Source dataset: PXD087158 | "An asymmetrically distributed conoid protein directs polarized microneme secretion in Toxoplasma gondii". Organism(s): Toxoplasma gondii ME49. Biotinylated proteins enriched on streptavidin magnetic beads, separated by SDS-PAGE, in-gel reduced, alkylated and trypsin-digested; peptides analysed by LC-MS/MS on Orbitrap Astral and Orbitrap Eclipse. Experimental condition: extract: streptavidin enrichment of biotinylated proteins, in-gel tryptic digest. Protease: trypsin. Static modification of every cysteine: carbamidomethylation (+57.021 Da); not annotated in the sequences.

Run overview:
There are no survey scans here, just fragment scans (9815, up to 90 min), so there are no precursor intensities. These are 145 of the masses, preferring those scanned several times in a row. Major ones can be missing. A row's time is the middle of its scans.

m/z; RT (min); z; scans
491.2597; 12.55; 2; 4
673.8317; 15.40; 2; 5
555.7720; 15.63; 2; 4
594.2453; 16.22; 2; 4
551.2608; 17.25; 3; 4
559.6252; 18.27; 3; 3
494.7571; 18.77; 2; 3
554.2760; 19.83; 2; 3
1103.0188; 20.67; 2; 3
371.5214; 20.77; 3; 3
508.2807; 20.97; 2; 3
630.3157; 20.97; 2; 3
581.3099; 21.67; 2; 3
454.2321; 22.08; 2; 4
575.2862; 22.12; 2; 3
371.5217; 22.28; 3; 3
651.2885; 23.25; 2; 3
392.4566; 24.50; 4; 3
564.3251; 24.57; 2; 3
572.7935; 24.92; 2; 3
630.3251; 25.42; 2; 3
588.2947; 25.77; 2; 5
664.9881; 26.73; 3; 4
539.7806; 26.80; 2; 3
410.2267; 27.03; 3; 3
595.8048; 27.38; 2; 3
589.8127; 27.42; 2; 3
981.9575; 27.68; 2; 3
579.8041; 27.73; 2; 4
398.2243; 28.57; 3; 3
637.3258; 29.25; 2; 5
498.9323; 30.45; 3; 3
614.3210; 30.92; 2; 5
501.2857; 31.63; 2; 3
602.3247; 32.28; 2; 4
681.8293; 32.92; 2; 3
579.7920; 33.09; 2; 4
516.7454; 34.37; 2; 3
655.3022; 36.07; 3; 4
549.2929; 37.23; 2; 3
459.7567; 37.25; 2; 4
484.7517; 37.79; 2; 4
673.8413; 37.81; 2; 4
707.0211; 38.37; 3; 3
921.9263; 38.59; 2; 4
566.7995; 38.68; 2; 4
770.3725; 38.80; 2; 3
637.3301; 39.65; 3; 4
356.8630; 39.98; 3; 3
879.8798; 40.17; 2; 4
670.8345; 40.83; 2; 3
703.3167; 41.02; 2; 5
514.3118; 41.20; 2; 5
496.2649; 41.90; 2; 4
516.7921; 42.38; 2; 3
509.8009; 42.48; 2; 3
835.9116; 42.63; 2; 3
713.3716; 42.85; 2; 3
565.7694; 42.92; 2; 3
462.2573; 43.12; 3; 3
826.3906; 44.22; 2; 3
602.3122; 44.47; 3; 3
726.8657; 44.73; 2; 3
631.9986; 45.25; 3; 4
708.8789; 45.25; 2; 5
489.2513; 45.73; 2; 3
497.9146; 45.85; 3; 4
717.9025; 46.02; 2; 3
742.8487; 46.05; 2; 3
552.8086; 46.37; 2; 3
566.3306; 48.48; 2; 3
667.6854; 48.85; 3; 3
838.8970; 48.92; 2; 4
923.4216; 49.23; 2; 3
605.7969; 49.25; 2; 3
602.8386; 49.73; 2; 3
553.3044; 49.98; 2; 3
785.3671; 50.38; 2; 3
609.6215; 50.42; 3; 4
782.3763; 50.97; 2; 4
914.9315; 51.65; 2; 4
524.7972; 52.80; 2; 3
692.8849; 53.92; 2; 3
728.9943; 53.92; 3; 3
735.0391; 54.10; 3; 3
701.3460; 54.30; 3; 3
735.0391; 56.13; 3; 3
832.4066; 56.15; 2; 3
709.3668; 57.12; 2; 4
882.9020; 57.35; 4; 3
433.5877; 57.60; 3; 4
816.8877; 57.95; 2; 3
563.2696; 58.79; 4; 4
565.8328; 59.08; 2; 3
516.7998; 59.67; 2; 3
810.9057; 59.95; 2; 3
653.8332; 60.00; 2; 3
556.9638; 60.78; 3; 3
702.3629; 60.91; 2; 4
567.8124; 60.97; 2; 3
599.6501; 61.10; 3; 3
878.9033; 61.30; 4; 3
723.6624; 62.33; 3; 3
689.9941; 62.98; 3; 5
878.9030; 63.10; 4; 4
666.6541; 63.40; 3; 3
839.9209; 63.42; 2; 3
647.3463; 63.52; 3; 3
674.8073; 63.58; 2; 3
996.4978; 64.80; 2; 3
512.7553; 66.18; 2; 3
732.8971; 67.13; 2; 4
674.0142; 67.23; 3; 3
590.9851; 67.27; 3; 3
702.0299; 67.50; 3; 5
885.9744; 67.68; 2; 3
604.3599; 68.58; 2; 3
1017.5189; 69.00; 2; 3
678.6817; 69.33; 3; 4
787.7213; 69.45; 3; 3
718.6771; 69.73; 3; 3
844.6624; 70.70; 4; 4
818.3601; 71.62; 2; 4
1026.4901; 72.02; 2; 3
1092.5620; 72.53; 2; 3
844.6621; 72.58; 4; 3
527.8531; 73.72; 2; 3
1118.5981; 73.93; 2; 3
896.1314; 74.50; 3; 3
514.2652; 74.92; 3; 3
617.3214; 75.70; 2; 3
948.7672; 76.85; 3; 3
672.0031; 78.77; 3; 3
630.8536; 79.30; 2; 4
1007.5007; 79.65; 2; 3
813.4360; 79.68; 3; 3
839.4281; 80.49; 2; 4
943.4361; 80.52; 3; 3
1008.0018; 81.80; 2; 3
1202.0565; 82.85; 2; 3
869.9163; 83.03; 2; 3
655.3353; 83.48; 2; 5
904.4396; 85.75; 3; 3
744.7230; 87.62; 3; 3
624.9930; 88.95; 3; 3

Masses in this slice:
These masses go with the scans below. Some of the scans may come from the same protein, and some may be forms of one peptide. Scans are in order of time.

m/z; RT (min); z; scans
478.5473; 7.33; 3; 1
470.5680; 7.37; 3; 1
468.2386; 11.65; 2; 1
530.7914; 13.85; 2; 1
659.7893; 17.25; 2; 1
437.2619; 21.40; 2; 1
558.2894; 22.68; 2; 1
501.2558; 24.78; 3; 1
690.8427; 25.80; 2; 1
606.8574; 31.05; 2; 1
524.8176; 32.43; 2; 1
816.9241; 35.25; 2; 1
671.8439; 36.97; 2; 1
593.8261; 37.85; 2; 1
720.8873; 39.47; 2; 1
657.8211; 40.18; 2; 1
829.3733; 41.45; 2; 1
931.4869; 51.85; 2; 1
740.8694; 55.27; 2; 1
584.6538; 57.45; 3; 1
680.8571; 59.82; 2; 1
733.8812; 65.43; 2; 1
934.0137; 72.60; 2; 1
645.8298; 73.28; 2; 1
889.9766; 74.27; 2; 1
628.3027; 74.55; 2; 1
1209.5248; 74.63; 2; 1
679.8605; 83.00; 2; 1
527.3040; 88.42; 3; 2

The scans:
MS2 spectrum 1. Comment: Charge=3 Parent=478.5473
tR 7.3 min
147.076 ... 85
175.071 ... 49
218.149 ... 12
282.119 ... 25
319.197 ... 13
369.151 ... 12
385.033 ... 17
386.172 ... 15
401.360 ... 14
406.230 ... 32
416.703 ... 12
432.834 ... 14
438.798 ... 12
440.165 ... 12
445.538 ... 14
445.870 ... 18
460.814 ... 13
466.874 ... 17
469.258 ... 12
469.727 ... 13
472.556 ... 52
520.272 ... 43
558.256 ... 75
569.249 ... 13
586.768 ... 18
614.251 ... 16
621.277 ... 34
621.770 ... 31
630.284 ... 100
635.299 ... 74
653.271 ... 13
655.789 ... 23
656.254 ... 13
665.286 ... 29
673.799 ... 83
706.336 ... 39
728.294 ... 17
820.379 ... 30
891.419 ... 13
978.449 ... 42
Fragment ions:
y2	218.149
y3	319.197
y4	406.230
y5	520.272
y6	635.299
y7	706.336
y8	820.379
y9	891.419
y10	978.449
y11^2+	558.256
y12^2+	586.768
y13^2+	630.284
y14^2+	673.799
b2	175.071
b7	614.251
b8	728.294
y13-H2O^2+	621.277
y13-NH3^2+	621.770
y14-NH3^2+	665.286
a2	147.076
internal SGH	282.119
internal SSGH	369.151
Best candidate: SSSGHSANADNSTAK - secure, 99%
From: Acetyl-coA carboxylase ACC2 (ACC2, S8EUN2)

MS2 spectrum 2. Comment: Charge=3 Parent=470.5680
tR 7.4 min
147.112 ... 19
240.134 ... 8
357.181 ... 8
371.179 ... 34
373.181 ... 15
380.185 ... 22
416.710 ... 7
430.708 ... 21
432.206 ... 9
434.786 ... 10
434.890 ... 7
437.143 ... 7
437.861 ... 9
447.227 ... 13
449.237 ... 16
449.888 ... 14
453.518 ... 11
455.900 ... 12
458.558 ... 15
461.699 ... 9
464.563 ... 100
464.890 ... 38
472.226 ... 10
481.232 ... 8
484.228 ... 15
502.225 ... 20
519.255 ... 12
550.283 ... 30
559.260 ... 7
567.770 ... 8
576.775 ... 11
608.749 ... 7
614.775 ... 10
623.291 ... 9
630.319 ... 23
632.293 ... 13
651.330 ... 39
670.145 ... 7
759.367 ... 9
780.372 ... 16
Fragment ions:
y1	147.112
y4	449.237
y5	550.283
y6	651.330
y7	780.372
y9^2+	519.255
b3	373.181
b4	502.225
b5	630.319
b6	759.367
b6^2+	380.185
b7^2+	430.708
b8^2+	481.232
b11^2+	632.293
y4-NH3	432.206
b6-H2O^2+	371.179
b8-H2O^2+	472.226
b10-H2O^2+	559.260
b11-H2O^2+	623.291
p-H2O^3+	464.563
p-NH3^3+	464.890
Best candidate: SREEKETTSSQK - secure, 99%
From: Zinc finger (CCCH type) motif-containing protein (TGME49_294840, A0A125YMR1)

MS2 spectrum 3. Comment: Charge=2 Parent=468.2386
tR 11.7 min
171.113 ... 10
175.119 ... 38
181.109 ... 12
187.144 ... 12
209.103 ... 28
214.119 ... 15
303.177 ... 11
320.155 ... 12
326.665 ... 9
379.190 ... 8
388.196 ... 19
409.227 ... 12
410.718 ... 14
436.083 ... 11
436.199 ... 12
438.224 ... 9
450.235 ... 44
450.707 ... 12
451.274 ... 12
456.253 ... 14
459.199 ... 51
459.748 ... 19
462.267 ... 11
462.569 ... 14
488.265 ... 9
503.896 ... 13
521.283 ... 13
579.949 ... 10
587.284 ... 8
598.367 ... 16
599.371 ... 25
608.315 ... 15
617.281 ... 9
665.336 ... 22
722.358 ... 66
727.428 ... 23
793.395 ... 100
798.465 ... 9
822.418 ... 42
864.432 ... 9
Fragment ions:
y1	175.119
y2	303.177
y4	521.283
y5	608.315
y6	665.336
y7	722.358
y8	793.395
y9	864.432
b3	214.119
y8-H2O^2+	388.196
Best candidate: AAAGGSAFQR - secure, 99%
From: Zinc finger (CCCH type) motif-containing protein (TGME49_294840, A0A125YMR1)

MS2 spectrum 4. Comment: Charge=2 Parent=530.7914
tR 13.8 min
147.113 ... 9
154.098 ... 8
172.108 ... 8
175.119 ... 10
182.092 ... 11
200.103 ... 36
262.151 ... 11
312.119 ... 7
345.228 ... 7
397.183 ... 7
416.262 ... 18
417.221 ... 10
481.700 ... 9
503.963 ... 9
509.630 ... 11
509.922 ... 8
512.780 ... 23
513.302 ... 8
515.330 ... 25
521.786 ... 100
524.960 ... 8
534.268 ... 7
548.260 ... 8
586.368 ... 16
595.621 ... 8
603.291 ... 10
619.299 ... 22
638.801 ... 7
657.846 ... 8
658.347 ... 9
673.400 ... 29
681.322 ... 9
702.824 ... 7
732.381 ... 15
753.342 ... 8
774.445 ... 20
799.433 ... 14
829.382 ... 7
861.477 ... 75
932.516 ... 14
Fragment ions:
y1	175.119
y3	345.228
y4	416.262
y5	515.330
y6	586.368
y7	673.400
y8	774.445
y9	861.477
y10	932.516
b2	200.103
b2-H2O	182.092
a2	172.108
p-H2O^2+	521.786
Best candidate: QASTSAVAVAR - secure, 99%
From: RPAP1 family, C-terminal protein (TGME49_314530, S8GBW1)

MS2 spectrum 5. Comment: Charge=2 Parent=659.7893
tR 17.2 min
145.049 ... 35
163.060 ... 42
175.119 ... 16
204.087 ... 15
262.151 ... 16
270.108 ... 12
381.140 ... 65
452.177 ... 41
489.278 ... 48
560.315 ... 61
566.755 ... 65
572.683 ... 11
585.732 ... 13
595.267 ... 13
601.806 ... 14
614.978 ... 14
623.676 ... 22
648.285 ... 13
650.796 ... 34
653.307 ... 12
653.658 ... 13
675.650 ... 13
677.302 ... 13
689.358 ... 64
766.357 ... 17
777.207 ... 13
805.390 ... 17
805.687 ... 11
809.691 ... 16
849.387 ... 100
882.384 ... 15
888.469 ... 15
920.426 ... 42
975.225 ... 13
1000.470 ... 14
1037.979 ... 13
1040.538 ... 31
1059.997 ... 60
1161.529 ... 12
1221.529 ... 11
Fragment ions:
y1	175.119
y2	262.151
y5	489.278
y6	560.315
y7	689.358
y8	849.387
y9	920.426
y11^2+	566.755
y12^2+	595.267
b4-H2O	381.140
b5-H2O	452.177
internal GPD	270.108
Best candidate: EGPDACEAGAVSR - secure, 99%
From: Acetyl-coA carboxylase ACC2 (ACC2, S8EUN2)

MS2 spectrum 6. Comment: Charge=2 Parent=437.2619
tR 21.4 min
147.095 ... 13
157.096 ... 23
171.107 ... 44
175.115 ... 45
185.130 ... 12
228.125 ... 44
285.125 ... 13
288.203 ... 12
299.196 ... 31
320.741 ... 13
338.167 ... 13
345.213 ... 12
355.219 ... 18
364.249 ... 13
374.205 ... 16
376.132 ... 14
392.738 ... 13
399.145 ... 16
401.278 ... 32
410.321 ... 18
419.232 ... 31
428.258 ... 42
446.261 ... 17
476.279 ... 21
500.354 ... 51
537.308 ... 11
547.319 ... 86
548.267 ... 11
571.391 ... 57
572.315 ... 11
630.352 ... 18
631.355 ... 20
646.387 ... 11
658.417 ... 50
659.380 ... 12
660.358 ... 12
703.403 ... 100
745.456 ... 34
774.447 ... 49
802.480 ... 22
Fragment ions:
y2	288.203
y4	476.279
y5	547.319
y6	646.387
y7	703.403
y8	774.447
p-H2O^2+	428.258
Best candidate: VAGVATSLR - secure, 99%
From: Transmembrane protein (TGME49_222400, S8GJP5)
Likely also present: AGSSAVLLR, 2+, precursor 437.26. Ions: y4 500.354, y5 571.391, y7 745.456, y8 802.480

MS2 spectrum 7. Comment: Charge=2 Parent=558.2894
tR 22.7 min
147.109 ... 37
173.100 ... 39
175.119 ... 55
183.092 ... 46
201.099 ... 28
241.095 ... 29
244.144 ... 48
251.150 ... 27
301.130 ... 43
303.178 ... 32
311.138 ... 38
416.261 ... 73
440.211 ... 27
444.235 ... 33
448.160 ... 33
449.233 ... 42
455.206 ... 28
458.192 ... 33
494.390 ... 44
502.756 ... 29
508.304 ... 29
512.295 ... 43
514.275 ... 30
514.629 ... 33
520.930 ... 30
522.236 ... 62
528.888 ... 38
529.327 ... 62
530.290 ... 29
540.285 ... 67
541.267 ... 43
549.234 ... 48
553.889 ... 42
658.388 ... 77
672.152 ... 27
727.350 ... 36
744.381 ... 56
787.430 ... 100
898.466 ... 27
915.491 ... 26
Fragment ions:
y1	175.119
y2	303.178
y3	416.261
y5	658.388
y6	787.430
y7	915.491
b4	458.192
y7-NH3	898.466
b3-H2O	311.138
Best candidate: EAQEEILQR - secure, 99%
From: RPAP1 family, C-terminal protein (TGME49_314530, S8GBW1)

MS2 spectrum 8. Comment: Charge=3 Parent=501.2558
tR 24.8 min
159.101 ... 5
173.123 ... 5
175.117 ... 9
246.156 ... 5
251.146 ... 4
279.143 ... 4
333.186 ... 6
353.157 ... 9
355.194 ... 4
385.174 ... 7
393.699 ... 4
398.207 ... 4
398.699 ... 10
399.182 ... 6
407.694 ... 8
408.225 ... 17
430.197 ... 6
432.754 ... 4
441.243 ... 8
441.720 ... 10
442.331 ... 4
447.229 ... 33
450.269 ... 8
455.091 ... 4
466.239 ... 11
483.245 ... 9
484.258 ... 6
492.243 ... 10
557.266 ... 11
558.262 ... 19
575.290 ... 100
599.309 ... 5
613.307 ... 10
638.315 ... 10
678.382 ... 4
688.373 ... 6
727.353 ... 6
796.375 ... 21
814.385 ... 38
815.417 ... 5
Fragment ions:
y1	175.117
y2	246.156
y3	333.186
y4	447.229
y5	575.290
y6	688.373
b3	353.157
b4	466.239
b5	613.307
b6	727.353
b7	814.385
b7^2+	407.694
y4-NH3	430.197
y5-NH3	558.262
y5-H2O^2+	279.143
b7-H2O	796.375
b7-NH3^2+	399.182
Best candidate: SQHLFNSIQNSAR - secure, 99%
From: Eukaryotic translation initiation factor 3 subunit L (TGME49_273460, A0A125YVE4)

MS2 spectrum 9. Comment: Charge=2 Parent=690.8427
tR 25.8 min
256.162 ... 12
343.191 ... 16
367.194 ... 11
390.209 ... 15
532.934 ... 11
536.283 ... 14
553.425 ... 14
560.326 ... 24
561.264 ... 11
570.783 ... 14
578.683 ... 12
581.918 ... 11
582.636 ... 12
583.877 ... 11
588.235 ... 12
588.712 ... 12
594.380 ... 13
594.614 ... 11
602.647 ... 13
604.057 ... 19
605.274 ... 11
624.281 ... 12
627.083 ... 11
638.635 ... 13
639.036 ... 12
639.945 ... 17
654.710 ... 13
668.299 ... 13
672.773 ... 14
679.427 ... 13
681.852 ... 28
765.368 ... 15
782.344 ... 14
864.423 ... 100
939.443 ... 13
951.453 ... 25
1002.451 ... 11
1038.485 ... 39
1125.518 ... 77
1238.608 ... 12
Fragment ions:
y3	390.209
y5	668.299
y7	864.423
y8	951.453
y9	1038.485
y10	1125.518
y11	1238.608
Best candidate: AALSSSPVYDSQR - secure, 99%
From: Gpi16 subunit, GPI transamidase component protein (TGME49_308000, S8EMW6)

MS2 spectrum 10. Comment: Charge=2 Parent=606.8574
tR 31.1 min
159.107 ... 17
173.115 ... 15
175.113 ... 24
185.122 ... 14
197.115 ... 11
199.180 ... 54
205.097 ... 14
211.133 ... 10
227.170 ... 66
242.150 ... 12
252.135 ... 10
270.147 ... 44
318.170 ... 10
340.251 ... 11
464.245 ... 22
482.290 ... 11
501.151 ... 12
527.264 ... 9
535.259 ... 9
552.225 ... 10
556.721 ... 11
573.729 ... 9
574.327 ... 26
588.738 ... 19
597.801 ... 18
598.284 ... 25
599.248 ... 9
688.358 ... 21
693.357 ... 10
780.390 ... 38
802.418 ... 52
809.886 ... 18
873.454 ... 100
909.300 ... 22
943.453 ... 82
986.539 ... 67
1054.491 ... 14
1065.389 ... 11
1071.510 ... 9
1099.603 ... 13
Fragment ions:
y6	574.327
y8	802.418
y9	873.454
y10	986.539
a2	199.180
internal AAV	242.150
Best candidate: ILIANNGTAAVR - probable, 90%
From: Acetyl-coA carboxylase ACC2 (ACC2, S8EUN2)

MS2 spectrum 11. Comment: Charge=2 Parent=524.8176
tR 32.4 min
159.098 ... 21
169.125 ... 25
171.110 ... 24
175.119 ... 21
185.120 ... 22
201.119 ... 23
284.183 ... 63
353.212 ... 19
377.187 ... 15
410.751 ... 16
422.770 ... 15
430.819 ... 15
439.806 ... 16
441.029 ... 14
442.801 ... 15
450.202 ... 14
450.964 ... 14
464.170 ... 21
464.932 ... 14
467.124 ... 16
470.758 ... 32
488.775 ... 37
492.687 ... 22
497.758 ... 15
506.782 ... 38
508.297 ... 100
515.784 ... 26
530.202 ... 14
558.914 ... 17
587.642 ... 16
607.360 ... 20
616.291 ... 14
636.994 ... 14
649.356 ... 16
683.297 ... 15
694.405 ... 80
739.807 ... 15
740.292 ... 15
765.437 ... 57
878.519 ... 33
Fragment ions:
y1	175.119
y4	508.297
y5	607.360
y6	694.405
y7	765.437
y8	878.519
b2	171.110
Best candidate: GLLASVPVHR - secure, 99%
From: WD domain, G-beta repeat-containing protein (TGME49_311400, S8GCI0)

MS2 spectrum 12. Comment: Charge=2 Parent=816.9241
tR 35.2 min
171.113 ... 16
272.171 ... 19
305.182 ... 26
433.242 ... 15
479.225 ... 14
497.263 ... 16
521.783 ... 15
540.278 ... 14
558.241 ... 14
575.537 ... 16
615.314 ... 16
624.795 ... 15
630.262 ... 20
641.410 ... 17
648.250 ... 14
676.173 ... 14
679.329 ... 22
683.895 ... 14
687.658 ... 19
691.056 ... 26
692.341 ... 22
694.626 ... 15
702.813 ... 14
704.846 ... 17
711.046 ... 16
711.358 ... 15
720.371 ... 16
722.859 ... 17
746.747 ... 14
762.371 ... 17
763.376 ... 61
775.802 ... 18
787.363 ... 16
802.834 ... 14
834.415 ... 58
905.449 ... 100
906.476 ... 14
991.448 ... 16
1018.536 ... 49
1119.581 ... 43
Fragment ions:
y3	305.182
y4	433.242
y6	692.341
y7	763.376
y8	834.415
y9	905.449
y10	1018.536
y11	1119.581
b2	171.113
b6	615.314
y14-H2O^2+	722.859
Best candidate: GLSQQTLAAACVQSAK - secure, 99%
From: Acetyl-coA carboxylase ACC2 (ACC2, S8EUN2)

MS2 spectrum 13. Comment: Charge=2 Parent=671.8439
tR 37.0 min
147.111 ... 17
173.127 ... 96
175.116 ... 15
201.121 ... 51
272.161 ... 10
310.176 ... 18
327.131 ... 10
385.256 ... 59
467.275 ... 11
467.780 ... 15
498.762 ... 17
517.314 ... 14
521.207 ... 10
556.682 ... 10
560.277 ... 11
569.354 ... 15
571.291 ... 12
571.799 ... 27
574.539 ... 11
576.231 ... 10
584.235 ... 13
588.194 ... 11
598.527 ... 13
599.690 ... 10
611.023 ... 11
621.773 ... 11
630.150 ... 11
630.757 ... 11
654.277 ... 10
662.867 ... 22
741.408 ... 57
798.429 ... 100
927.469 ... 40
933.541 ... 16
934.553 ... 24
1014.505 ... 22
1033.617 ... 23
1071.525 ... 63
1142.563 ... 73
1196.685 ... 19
Fragment ions:
y1	175.116
y3	385.256
y6	741.408
y7	798.429
y8	927.469
y9	1014.505
y10	1071.525
y11	1142.563
b2	201.121
b3	272.161
a2	173.127
Best candidate: SIAGSEGPCVPLR - secure, 99%
From: Acetyl-coA carboxylase ACC2 (ACC2, S8EUN2)

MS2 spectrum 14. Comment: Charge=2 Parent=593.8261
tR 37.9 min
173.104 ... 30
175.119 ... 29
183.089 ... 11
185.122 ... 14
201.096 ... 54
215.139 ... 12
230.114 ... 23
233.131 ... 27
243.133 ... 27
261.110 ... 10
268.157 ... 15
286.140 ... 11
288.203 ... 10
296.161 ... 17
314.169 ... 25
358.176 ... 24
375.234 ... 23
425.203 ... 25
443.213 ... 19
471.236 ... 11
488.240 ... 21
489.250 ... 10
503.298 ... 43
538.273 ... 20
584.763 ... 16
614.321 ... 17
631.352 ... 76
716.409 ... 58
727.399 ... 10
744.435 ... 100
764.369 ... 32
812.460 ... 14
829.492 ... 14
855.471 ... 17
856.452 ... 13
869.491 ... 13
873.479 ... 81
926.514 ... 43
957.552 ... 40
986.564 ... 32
Fragment ions:
y1	175.119
y2	288.203
y3	375.234
y4	503.298
y5	631.352
y6	744.435
y7	873.479
y8	986.564
b3	314.169
b4	443.213
y5-NH3	614.321
y7-H2O	855.471
y7-NH3	856.452
b3-H2O	296.161
b4-H2O	425.203
internal LE-CO	215.139
internal LE	243.133
Best candidate: EALELQQSLR - secure, 99%
From: Uncharacterized protein (TGME49_226990, S8EXS4)

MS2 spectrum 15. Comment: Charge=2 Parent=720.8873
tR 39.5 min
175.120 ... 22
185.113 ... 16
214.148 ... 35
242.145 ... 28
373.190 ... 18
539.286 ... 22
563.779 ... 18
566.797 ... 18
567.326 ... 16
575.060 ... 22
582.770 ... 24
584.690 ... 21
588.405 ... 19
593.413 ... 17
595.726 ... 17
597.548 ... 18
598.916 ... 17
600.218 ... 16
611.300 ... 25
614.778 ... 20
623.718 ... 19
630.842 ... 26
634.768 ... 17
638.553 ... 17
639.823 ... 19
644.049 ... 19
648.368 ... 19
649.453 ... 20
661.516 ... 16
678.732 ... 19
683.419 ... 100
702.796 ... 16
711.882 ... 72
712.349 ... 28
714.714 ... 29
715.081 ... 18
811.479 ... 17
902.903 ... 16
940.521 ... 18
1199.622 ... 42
Fragment ions:
y1	175.120
y6	683.419
y7	811.479
y8	940.521
y10	1199.622
b3	373.190
p-H2O^2+	711.882
Best candidate: QLMQEQPLQVAR - secure, 99%
From: 26S proteasome regulatory subunit 7, putative (TGME49_277500, A0A125YSK6)

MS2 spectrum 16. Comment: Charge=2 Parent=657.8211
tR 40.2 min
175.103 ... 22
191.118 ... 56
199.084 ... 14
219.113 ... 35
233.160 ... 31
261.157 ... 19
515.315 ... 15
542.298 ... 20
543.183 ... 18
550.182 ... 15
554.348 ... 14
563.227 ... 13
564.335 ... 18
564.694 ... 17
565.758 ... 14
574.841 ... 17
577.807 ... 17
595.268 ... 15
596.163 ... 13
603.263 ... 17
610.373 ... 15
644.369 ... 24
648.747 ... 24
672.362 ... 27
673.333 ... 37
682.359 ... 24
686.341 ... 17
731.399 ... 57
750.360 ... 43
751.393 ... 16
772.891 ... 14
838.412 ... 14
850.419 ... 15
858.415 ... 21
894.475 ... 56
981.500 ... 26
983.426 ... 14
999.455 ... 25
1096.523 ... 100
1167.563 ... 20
Fragment ions:
y5	644.369
y6	731.399
y7	894.475
y8	981.500
y9	1096.523
y10	1167.563
b2	219.113
a2	191.118
Best candidate: FAN[+0.9840]SYSEVQLR - secure, 99%
From: Eukaryotic translation initiation factor 3 subunit L (TGME49_273460, A0A125YVE4)

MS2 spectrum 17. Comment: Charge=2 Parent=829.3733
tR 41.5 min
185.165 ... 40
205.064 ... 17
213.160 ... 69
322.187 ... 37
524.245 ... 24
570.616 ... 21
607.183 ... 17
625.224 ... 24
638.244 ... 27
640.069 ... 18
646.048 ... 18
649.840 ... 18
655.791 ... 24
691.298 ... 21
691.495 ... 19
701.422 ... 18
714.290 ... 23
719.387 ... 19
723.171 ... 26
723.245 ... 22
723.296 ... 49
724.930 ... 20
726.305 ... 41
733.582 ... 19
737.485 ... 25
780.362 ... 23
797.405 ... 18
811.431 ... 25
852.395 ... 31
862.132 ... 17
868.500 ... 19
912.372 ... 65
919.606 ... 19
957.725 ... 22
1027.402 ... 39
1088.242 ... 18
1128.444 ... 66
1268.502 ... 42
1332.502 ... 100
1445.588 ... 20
Fragment ions:
y2	322.187
y4	524.245
y6	726.305
y8	912.372
y9	1027.402
y10	1128.444
y11^2+	638.244
y12	1332.502
y13	1445.588
y13^2+	723.296
b2	213.160
y12-CH4SO	1268.502
y13-CH4SO^2+	691.298
y13-H2O^2+	714.290
a2	185.165
internal GM[+15.9949]	205.064
Best candidate: LVIGM[+15.9949]TDGESDSDFR - secure, 99%
From: Microneme protein MIC2 (MIC2, S8F9G8)

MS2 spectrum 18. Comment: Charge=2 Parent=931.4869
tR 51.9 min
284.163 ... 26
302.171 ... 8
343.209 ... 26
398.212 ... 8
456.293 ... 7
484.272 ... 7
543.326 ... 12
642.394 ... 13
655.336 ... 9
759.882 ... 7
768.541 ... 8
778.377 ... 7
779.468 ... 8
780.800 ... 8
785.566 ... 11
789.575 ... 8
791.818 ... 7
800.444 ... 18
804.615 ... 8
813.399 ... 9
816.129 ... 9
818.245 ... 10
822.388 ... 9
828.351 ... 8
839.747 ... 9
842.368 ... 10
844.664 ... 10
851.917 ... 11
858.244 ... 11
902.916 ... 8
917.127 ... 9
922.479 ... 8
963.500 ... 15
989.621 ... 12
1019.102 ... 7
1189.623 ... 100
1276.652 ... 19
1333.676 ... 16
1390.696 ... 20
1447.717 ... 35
Fragment ions:
y3	343.209
y4	456.293
y5	543.326
y6	642.394
y11	1189.623
y12	1276.652
y13	1333.676
y14	1390.696
y15	1447.717
b3	302.171
b3-H2O	284.163
b8-H2O	655.336
p-H2O^2+	922.479
Best candidate: LSTLGGGSPEYSAVSLPAR - secure, 99%
From: Acetyl-coA carboxylase ACC2 (ACC2, S8EUN2)

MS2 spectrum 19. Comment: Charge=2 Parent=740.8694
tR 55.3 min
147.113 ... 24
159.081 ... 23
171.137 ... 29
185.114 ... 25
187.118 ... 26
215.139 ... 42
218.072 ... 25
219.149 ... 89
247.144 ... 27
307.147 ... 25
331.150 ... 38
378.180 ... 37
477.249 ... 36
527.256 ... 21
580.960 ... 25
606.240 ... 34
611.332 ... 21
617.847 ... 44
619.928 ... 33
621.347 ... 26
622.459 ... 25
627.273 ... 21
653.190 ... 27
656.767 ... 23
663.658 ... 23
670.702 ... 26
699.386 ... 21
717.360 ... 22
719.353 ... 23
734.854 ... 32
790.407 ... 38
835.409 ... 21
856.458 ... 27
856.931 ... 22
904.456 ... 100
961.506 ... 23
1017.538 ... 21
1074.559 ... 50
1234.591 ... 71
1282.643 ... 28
Fragment ions:
y1	147.113
y2	307.147
y3	378.180
y4	477.249
y7	790.407
y8	904.456
y9	1017.538
y10	1074.559
y11	1234.591
b2	247.144
a2	219.149
Best candidate: FVCGLNALEVACK - secure, 99%
From: Acetyl-coA carboxylase ACC2 (ACC2, S8EUN2)

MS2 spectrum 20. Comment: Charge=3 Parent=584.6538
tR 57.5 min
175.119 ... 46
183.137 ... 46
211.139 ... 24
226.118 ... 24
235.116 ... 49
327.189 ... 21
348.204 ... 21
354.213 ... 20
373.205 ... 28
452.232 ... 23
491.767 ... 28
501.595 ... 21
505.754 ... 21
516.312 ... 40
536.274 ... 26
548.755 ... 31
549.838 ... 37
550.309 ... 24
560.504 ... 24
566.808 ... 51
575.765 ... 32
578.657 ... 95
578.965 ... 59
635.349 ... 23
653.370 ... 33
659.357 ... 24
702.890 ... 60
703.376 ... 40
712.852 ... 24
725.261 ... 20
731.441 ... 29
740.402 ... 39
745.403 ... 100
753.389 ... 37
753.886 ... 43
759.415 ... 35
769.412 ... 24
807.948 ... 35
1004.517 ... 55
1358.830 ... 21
Fragment ions:
y1	175.119
y4	516.312
y5	653.370
y5^2+	327.189
y6	740.402
y7^2+	452.232
y8	1004.517
y11^2+	659.357
y12^2+	702.890
y13^2+	759.415
y14^2+	807.948
b2	235.116
b3	348.204
b6	635.349
y9-H2O^2+	550.309
p-H2O^3+	578.657
Best candidate: HPISSLLTYSHLLDR - secure, 99%
From: RPAP1 family, C-terminal protein (TGME49_314530, S8GBW1)

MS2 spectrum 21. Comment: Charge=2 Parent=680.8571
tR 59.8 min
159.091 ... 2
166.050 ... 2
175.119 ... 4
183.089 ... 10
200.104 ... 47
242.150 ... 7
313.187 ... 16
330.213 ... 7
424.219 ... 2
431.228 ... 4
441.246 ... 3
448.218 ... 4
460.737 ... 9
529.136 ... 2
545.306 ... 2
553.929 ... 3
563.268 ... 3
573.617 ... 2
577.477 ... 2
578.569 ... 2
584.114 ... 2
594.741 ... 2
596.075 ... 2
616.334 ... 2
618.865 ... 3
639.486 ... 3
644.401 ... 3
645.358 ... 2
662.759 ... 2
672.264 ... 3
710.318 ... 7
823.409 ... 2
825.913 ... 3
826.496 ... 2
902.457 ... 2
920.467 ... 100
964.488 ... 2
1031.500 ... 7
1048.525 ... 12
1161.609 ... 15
Fragment ions:
y1	175.119
y6	823.409
y7	920.467
y7^2+	460.737
y8	1048.525
y9	1161.609
b2	200.104
b3	313.187
b4	441.246
y7-H2O	902.457
y8-NH3	1031.500
b4-NH3	424.219
internal QL	242.150
Best candidate: AQLQPLFDCLR - secure, 99%
From: Acetyl-coA carboxylase ACC2 (ACC2, S8EUN2)

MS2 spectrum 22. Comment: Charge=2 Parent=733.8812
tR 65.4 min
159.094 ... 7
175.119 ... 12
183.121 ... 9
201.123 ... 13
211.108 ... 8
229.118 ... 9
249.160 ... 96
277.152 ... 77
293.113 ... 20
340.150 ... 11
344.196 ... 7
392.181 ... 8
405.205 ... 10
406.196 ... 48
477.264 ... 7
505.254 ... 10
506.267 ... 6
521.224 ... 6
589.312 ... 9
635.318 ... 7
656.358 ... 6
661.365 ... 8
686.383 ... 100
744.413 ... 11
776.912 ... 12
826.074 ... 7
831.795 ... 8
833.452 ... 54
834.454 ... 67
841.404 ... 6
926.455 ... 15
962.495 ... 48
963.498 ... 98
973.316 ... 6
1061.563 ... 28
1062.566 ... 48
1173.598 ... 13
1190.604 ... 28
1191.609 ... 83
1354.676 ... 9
Fragment ions:
y1	175.119
y3	405.205
y6	686.383
y7	833.452
y8	962.495
y9	1061.563
y10	1190.604
b2	277.152
b3	406.196
a2	249.160
internal EV-CO	201.123
internal EV-H2O	211.108
internal EV	229.118
internal YE	293.113
internal YEV	392.181
internal YEVE	521.224
Best candidate: LYEVEFPALTER - secure, 99%
From: Eukaryotic translation initiation factor 3 subunit L (TGME49_273460, A0A125YVE4)

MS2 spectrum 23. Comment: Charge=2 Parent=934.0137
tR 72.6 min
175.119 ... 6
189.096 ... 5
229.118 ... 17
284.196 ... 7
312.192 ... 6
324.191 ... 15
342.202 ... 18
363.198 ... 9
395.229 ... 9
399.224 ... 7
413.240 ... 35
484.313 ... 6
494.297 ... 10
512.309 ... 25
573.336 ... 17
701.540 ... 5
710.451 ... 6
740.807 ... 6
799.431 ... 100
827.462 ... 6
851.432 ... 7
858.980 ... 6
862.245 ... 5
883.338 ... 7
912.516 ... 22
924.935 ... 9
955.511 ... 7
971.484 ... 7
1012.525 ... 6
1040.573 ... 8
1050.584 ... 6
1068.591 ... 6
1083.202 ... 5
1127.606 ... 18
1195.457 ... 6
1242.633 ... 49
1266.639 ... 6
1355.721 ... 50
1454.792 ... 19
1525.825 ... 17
Fragment ions:
y1	175.119
y3	363.198
y5	573.336
y7	799.431
y8	912.516
y9	1040.573
y10	1127.606
y11	1242.633
y12	1355.721
y13	1454.792
y14	1525.825
b2	229.118
b3	342.202
b4	413.240
b5	512.309
b9	955.511
b10	1068.591
b3-H2O	324.191
b4-H2O	395.229
b5-H2O	494.297
b10-H2O	1050.584
a5	484.313
internal VLA	284.196
internal PLT	312.192
internal AVID	399.224
Best candidate: EVLAVIDSQLPEPLTSR - secure, 99%
From: Acetyl-coA carboxylase ACC2 (ACC2, S8EUN2)

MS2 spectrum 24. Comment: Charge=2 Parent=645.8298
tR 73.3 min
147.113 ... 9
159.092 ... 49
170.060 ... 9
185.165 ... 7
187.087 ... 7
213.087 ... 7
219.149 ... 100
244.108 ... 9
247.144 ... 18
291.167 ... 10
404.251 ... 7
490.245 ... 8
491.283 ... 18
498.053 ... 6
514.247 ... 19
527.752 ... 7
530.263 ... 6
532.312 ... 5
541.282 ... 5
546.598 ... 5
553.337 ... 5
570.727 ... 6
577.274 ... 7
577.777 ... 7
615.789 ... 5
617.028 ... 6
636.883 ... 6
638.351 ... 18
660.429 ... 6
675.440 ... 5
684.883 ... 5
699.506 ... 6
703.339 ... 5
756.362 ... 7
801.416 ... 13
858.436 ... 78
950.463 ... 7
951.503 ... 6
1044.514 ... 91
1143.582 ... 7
Fragment ions:
y1	147.113
y3	291.167
y4	404.251
y5	491.283
y6	638.351
y7	801.416
y8	858.436
y9	1044.514
y10	1143.582
b2	247.144
b4	490.245
y9-NH3^2+	514.247
a2	219.149
internal WG	244.108
immonium W	159.092
Best candidate: FVWGYFSIGSK - secure, 99%
From: Acetyl-coA carboxylase ACC2 (ACC2, S8EUN2)

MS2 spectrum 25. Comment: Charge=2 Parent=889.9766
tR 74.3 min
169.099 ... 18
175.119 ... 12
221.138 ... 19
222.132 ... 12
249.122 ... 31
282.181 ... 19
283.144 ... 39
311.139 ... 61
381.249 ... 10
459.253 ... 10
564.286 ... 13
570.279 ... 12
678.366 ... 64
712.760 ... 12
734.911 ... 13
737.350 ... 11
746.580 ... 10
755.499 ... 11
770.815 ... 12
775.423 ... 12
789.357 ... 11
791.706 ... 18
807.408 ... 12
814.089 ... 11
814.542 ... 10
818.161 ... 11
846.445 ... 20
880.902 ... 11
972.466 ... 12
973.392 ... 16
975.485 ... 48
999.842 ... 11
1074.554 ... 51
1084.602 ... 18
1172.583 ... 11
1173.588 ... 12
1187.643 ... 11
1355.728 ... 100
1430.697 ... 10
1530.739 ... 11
Fragment ions:
y1	175.119
y9	846.445
y10	975.485
y11	1074.554
y12	1187.643
y14	1355.728
y14^2+	678.366
y15^2+	734.911
b2	311.139
a2	283.144
internal PA	169.099
internal LPA	282.181
internal PAIV	381.249
Best candidate: YFLPAIVENTTALGGGR - probable, 90%
From: Acetyl-coA carboxylase ACC2 (ACC2, S8EUN2)

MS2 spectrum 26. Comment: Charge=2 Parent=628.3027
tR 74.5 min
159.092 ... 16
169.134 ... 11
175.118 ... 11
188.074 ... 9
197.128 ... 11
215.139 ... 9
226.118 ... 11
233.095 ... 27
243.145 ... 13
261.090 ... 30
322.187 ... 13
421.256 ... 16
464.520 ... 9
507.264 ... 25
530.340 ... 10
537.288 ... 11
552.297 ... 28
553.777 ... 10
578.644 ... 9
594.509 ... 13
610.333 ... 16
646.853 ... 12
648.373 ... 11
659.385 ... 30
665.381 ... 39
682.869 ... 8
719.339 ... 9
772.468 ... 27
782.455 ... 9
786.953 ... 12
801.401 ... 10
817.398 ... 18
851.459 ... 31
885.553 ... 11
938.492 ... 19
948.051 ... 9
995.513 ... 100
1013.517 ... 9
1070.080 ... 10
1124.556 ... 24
Fragment ions:
y1	175.118
y2	322.187
y3	421.256
y4	552.297
y5	665.381
y6	851.459
y7	938.492
y8	995.513
y9	1124.556
b2	261.090
y9-H2O^2+	553.777
a2	233.095
immonium W	159.092
Best candidate: MEGSWLMVFR - secure, 99%
From: Gpi16 subunit, GPI transamidase component protein (TGME49_308000, S8EMW6)

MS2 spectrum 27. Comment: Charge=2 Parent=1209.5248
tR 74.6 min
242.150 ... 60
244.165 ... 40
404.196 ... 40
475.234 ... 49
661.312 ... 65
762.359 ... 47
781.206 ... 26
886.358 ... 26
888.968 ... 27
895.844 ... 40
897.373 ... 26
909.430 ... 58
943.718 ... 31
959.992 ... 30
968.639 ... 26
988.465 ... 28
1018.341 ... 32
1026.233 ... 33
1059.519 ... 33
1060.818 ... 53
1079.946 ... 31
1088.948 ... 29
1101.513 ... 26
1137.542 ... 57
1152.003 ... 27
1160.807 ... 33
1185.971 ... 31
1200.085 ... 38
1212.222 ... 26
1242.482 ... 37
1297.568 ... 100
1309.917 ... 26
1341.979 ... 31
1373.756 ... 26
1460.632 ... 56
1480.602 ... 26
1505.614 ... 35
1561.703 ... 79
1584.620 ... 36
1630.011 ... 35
Fragment ions:
y2	244.165
y3	404.196
y4	475.234
y5	661.312
y6	762.359
y7	909.430
y9	1137.542
y10	1297.568
y11	1460.632
y17^2+	1088.948
b2	242.150
y17-H2O^2+	1079.946
Best candidate: LQQENDETYCDLFTWACPK - secure, 99%
From: Eukaryotic translation initiation factor 3 subunit L (TGME49_273460, A0A125YVE4)

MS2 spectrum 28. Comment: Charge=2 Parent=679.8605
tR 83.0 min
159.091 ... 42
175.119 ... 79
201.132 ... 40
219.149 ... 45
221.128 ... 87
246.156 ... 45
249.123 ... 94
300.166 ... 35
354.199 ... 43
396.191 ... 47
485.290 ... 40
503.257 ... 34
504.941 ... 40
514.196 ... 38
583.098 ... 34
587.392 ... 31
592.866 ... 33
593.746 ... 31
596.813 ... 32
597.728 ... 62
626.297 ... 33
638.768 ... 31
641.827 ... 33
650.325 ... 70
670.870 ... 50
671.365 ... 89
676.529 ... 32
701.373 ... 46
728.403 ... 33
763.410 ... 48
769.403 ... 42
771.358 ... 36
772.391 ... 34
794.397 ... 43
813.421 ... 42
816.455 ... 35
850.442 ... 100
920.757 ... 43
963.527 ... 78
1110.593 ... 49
Fragment ions:
y1	175.119
y2	246.156
y5	503.257
y6	650.325
y7	763.410
y8	850.442
y9	963.527
y10	1110.593
b2	249.123
b3	396.191
a2	221.128
Best candidate: TFFLSLFGAEAR - secure, 99%
From: RPAP1 family, C-terminal protein (TGME49_314530, S8GBW1)

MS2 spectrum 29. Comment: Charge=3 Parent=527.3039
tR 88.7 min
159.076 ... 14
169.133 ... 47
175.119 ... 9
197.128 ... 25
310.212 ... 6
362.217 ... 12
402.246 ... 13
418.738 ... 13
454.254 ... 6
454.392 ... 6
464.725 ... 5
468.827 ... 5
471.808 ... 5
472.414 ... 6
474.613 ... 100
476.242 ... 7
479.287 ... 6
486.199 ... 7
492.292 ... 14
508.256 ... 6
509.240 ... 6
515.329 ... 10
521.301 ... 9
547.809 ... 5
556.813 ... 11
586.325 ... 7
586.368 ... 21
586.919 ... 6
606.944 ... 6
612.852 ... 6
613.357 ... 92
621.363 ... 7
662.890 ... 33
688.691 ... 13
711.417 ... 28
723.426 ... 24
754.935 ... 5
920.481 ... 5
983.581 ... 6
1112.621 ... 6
Fragment ions:
y1	175.119
y3	402.246
y4	515.329
y5	586.368
y6	723.426
y6^2+	362.217
y8	983.581
y8^2+	492.292
y9	1112.621
y9^2+	556.813
y10^2+	613.357
y11^2+	662.890
y12^2+	711.417
y12^3+	474.613
y13^2+	754.935
b2	159.076
y9-H2O^2+	547.809
p-H2O^3+	521.301
internal PV-CO	169.133
internal PV	197.128
internal PVL	310.212
internal PVLEF	586.325
Best candidate: ASPVLEFLHALVQR - secure, 99%
From: Eukaryotic translation initiation factor 3 subunit L (TGME49_273460, A0A125YVE4)

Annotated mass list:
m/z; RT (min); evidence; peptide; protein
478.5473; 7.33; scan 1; SSSGHSANADNSTAK; ACC2
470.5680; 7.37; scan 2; SREEKETTSSQK; Zinc finger (CCCH type) motif-containing protein (A0A125YMR1)
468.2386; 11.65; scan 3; AAAGGSAFQR; Zinc finger (CCCH type) motif-containing protein (A0A125YMR1)
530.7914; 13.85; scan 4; QASTSAVAVAR; RPAP1 family, C-terminal protein (S8GBW1)
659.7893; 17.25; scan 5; EGPDACEAGAVSR; ACC2
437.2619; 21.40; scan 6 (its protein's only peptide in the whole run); VAGVATSLR; Transmembrane protein (S8GJP5) (rests on one peptide)
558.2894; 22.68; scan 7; EAQEEILQR; RPAP1 family, C-terminal protein (S8GBW1)
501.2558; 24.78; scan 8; SQHLFNSIQNSAR; Eukaryotic translation initiation factor 3 subunit L (A0A125YVE4)
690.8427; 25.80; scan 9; AALSSSPVYDSQR; Gpi16 subunit, GPI transamidase component protein (S8EMW6)
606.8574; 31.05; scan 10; ILIANNGTAAVR; ACC2
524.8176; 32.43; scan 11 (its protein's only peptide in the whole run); GLLASVPVHR; WD domain, G-beta repeat-containing protein (S8GCI0) (rests on one peptide)
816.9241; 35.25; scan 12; GLSQQTLAAACVQSAK; ACC2
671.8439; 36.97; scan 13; SIAGSEGPCVPLR; ACC2
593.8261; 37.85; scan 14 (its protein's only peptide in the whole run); EALELQQSLR; Uncharacterized protein (S8EXS4) (rests on one peptide)
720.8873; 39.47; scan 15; QLMQEQPLQVAR; 26S proteasome regulatory subunit 7, putative (A0A125YSK6)
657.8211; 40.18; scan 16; FAN[+0.9840]SYSEVQLR; Eukaryotic translation initiation factor 3 subunit L (A0A125YVE4)
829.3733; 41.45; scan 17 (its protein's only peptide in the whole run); LVIGM[+15.9949]TDGESDSDFR; MIC2 (rests on one peptide)
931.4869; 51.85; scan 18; LSTLGGGSPEYSAVSLPAR; ACC2
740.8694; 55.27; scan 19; FVCGLNALEVACK; ACC2
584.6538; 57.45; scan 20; HPISSLLTYSHLLDR; RPAP1 family, C-terminal protein (S8GBW1)
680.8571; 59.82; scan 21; AQLQPLFDCLR; ACC2
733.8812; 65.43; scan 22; LYEVEFPALTER; Eukaryotic translation initiation factor 3 subunit L (A0A125YVE4)
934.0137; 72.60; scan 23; EVLAVIDSQLPEPLTSR; ACC2
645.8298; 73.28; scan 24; FVWGYFSIGSK; ACC2
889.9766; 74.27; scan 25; YFLPAIVENTTALGGGR; ACC2
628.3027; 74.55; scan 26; MEGSWLMVFR; Gpi16 subunit, GPI transamidase component protein (S8EMW6)
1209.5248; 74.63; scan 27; LQQENDETYCDLFTWACPK; Eukaryotic translation initiation factor 3 subunit L (A0A125YVE4)
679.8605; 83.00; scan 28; TFFLSLFGAEAR; RPAP1 family, C-terminal protein (S8GBW1)
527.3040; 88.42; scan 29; ASPVLEFLHALVQR; Eukaryotic translation initiation factor 3 subunit L (A0A125YVE4)

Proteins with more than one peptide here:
- Scans 1, 5, 10, 12, 13, 18, 19, 21, 23, 24 and 25: 11 peptides of Acetyl-coA carboxylase ACC2 (ACC2, S8EUN2). These scans cover residues 128-140, 201-212, 359-374, 604-614, 1002-1018, 1213-1223, 1334-1352, 2364-2376, 2473-2485 and 2619-2650 of its 3399 residues.
- Scans 2 and 3: 2 peptides of Zinc finger (CCCH type) motif-containing protein (TGME49_294840, A0A125YMR1). These scans cover residues 181-192 and 811-820 of its 1152 residues.
- Scans 4, 7, 20 and 28: 4 peptides of RPAP1 family, C-terminal protein (TGME49_314530, S8GBW1). These scans cover residues 327-335, 1078-1092, 1927-1937 and 2775-2786 of its 3059 residues.
- Scans 8, 16, 22, 27 and 29: 5 peptides of Eukaryotic translation initiation factor 3 subunit L (TGME49_273460, A0A125YVE4). These scans cover residues 96-107, 244-257, 417-435, 453-463 and 577-589 of its 639 residues.
- Scans 9 and 26: 2 peptides of Gpi16 subunit, GPI transamidase component protein (TGME49_308000, S8EMW6). These scans cover residues 179-191 and 498-507 of its 766 residues.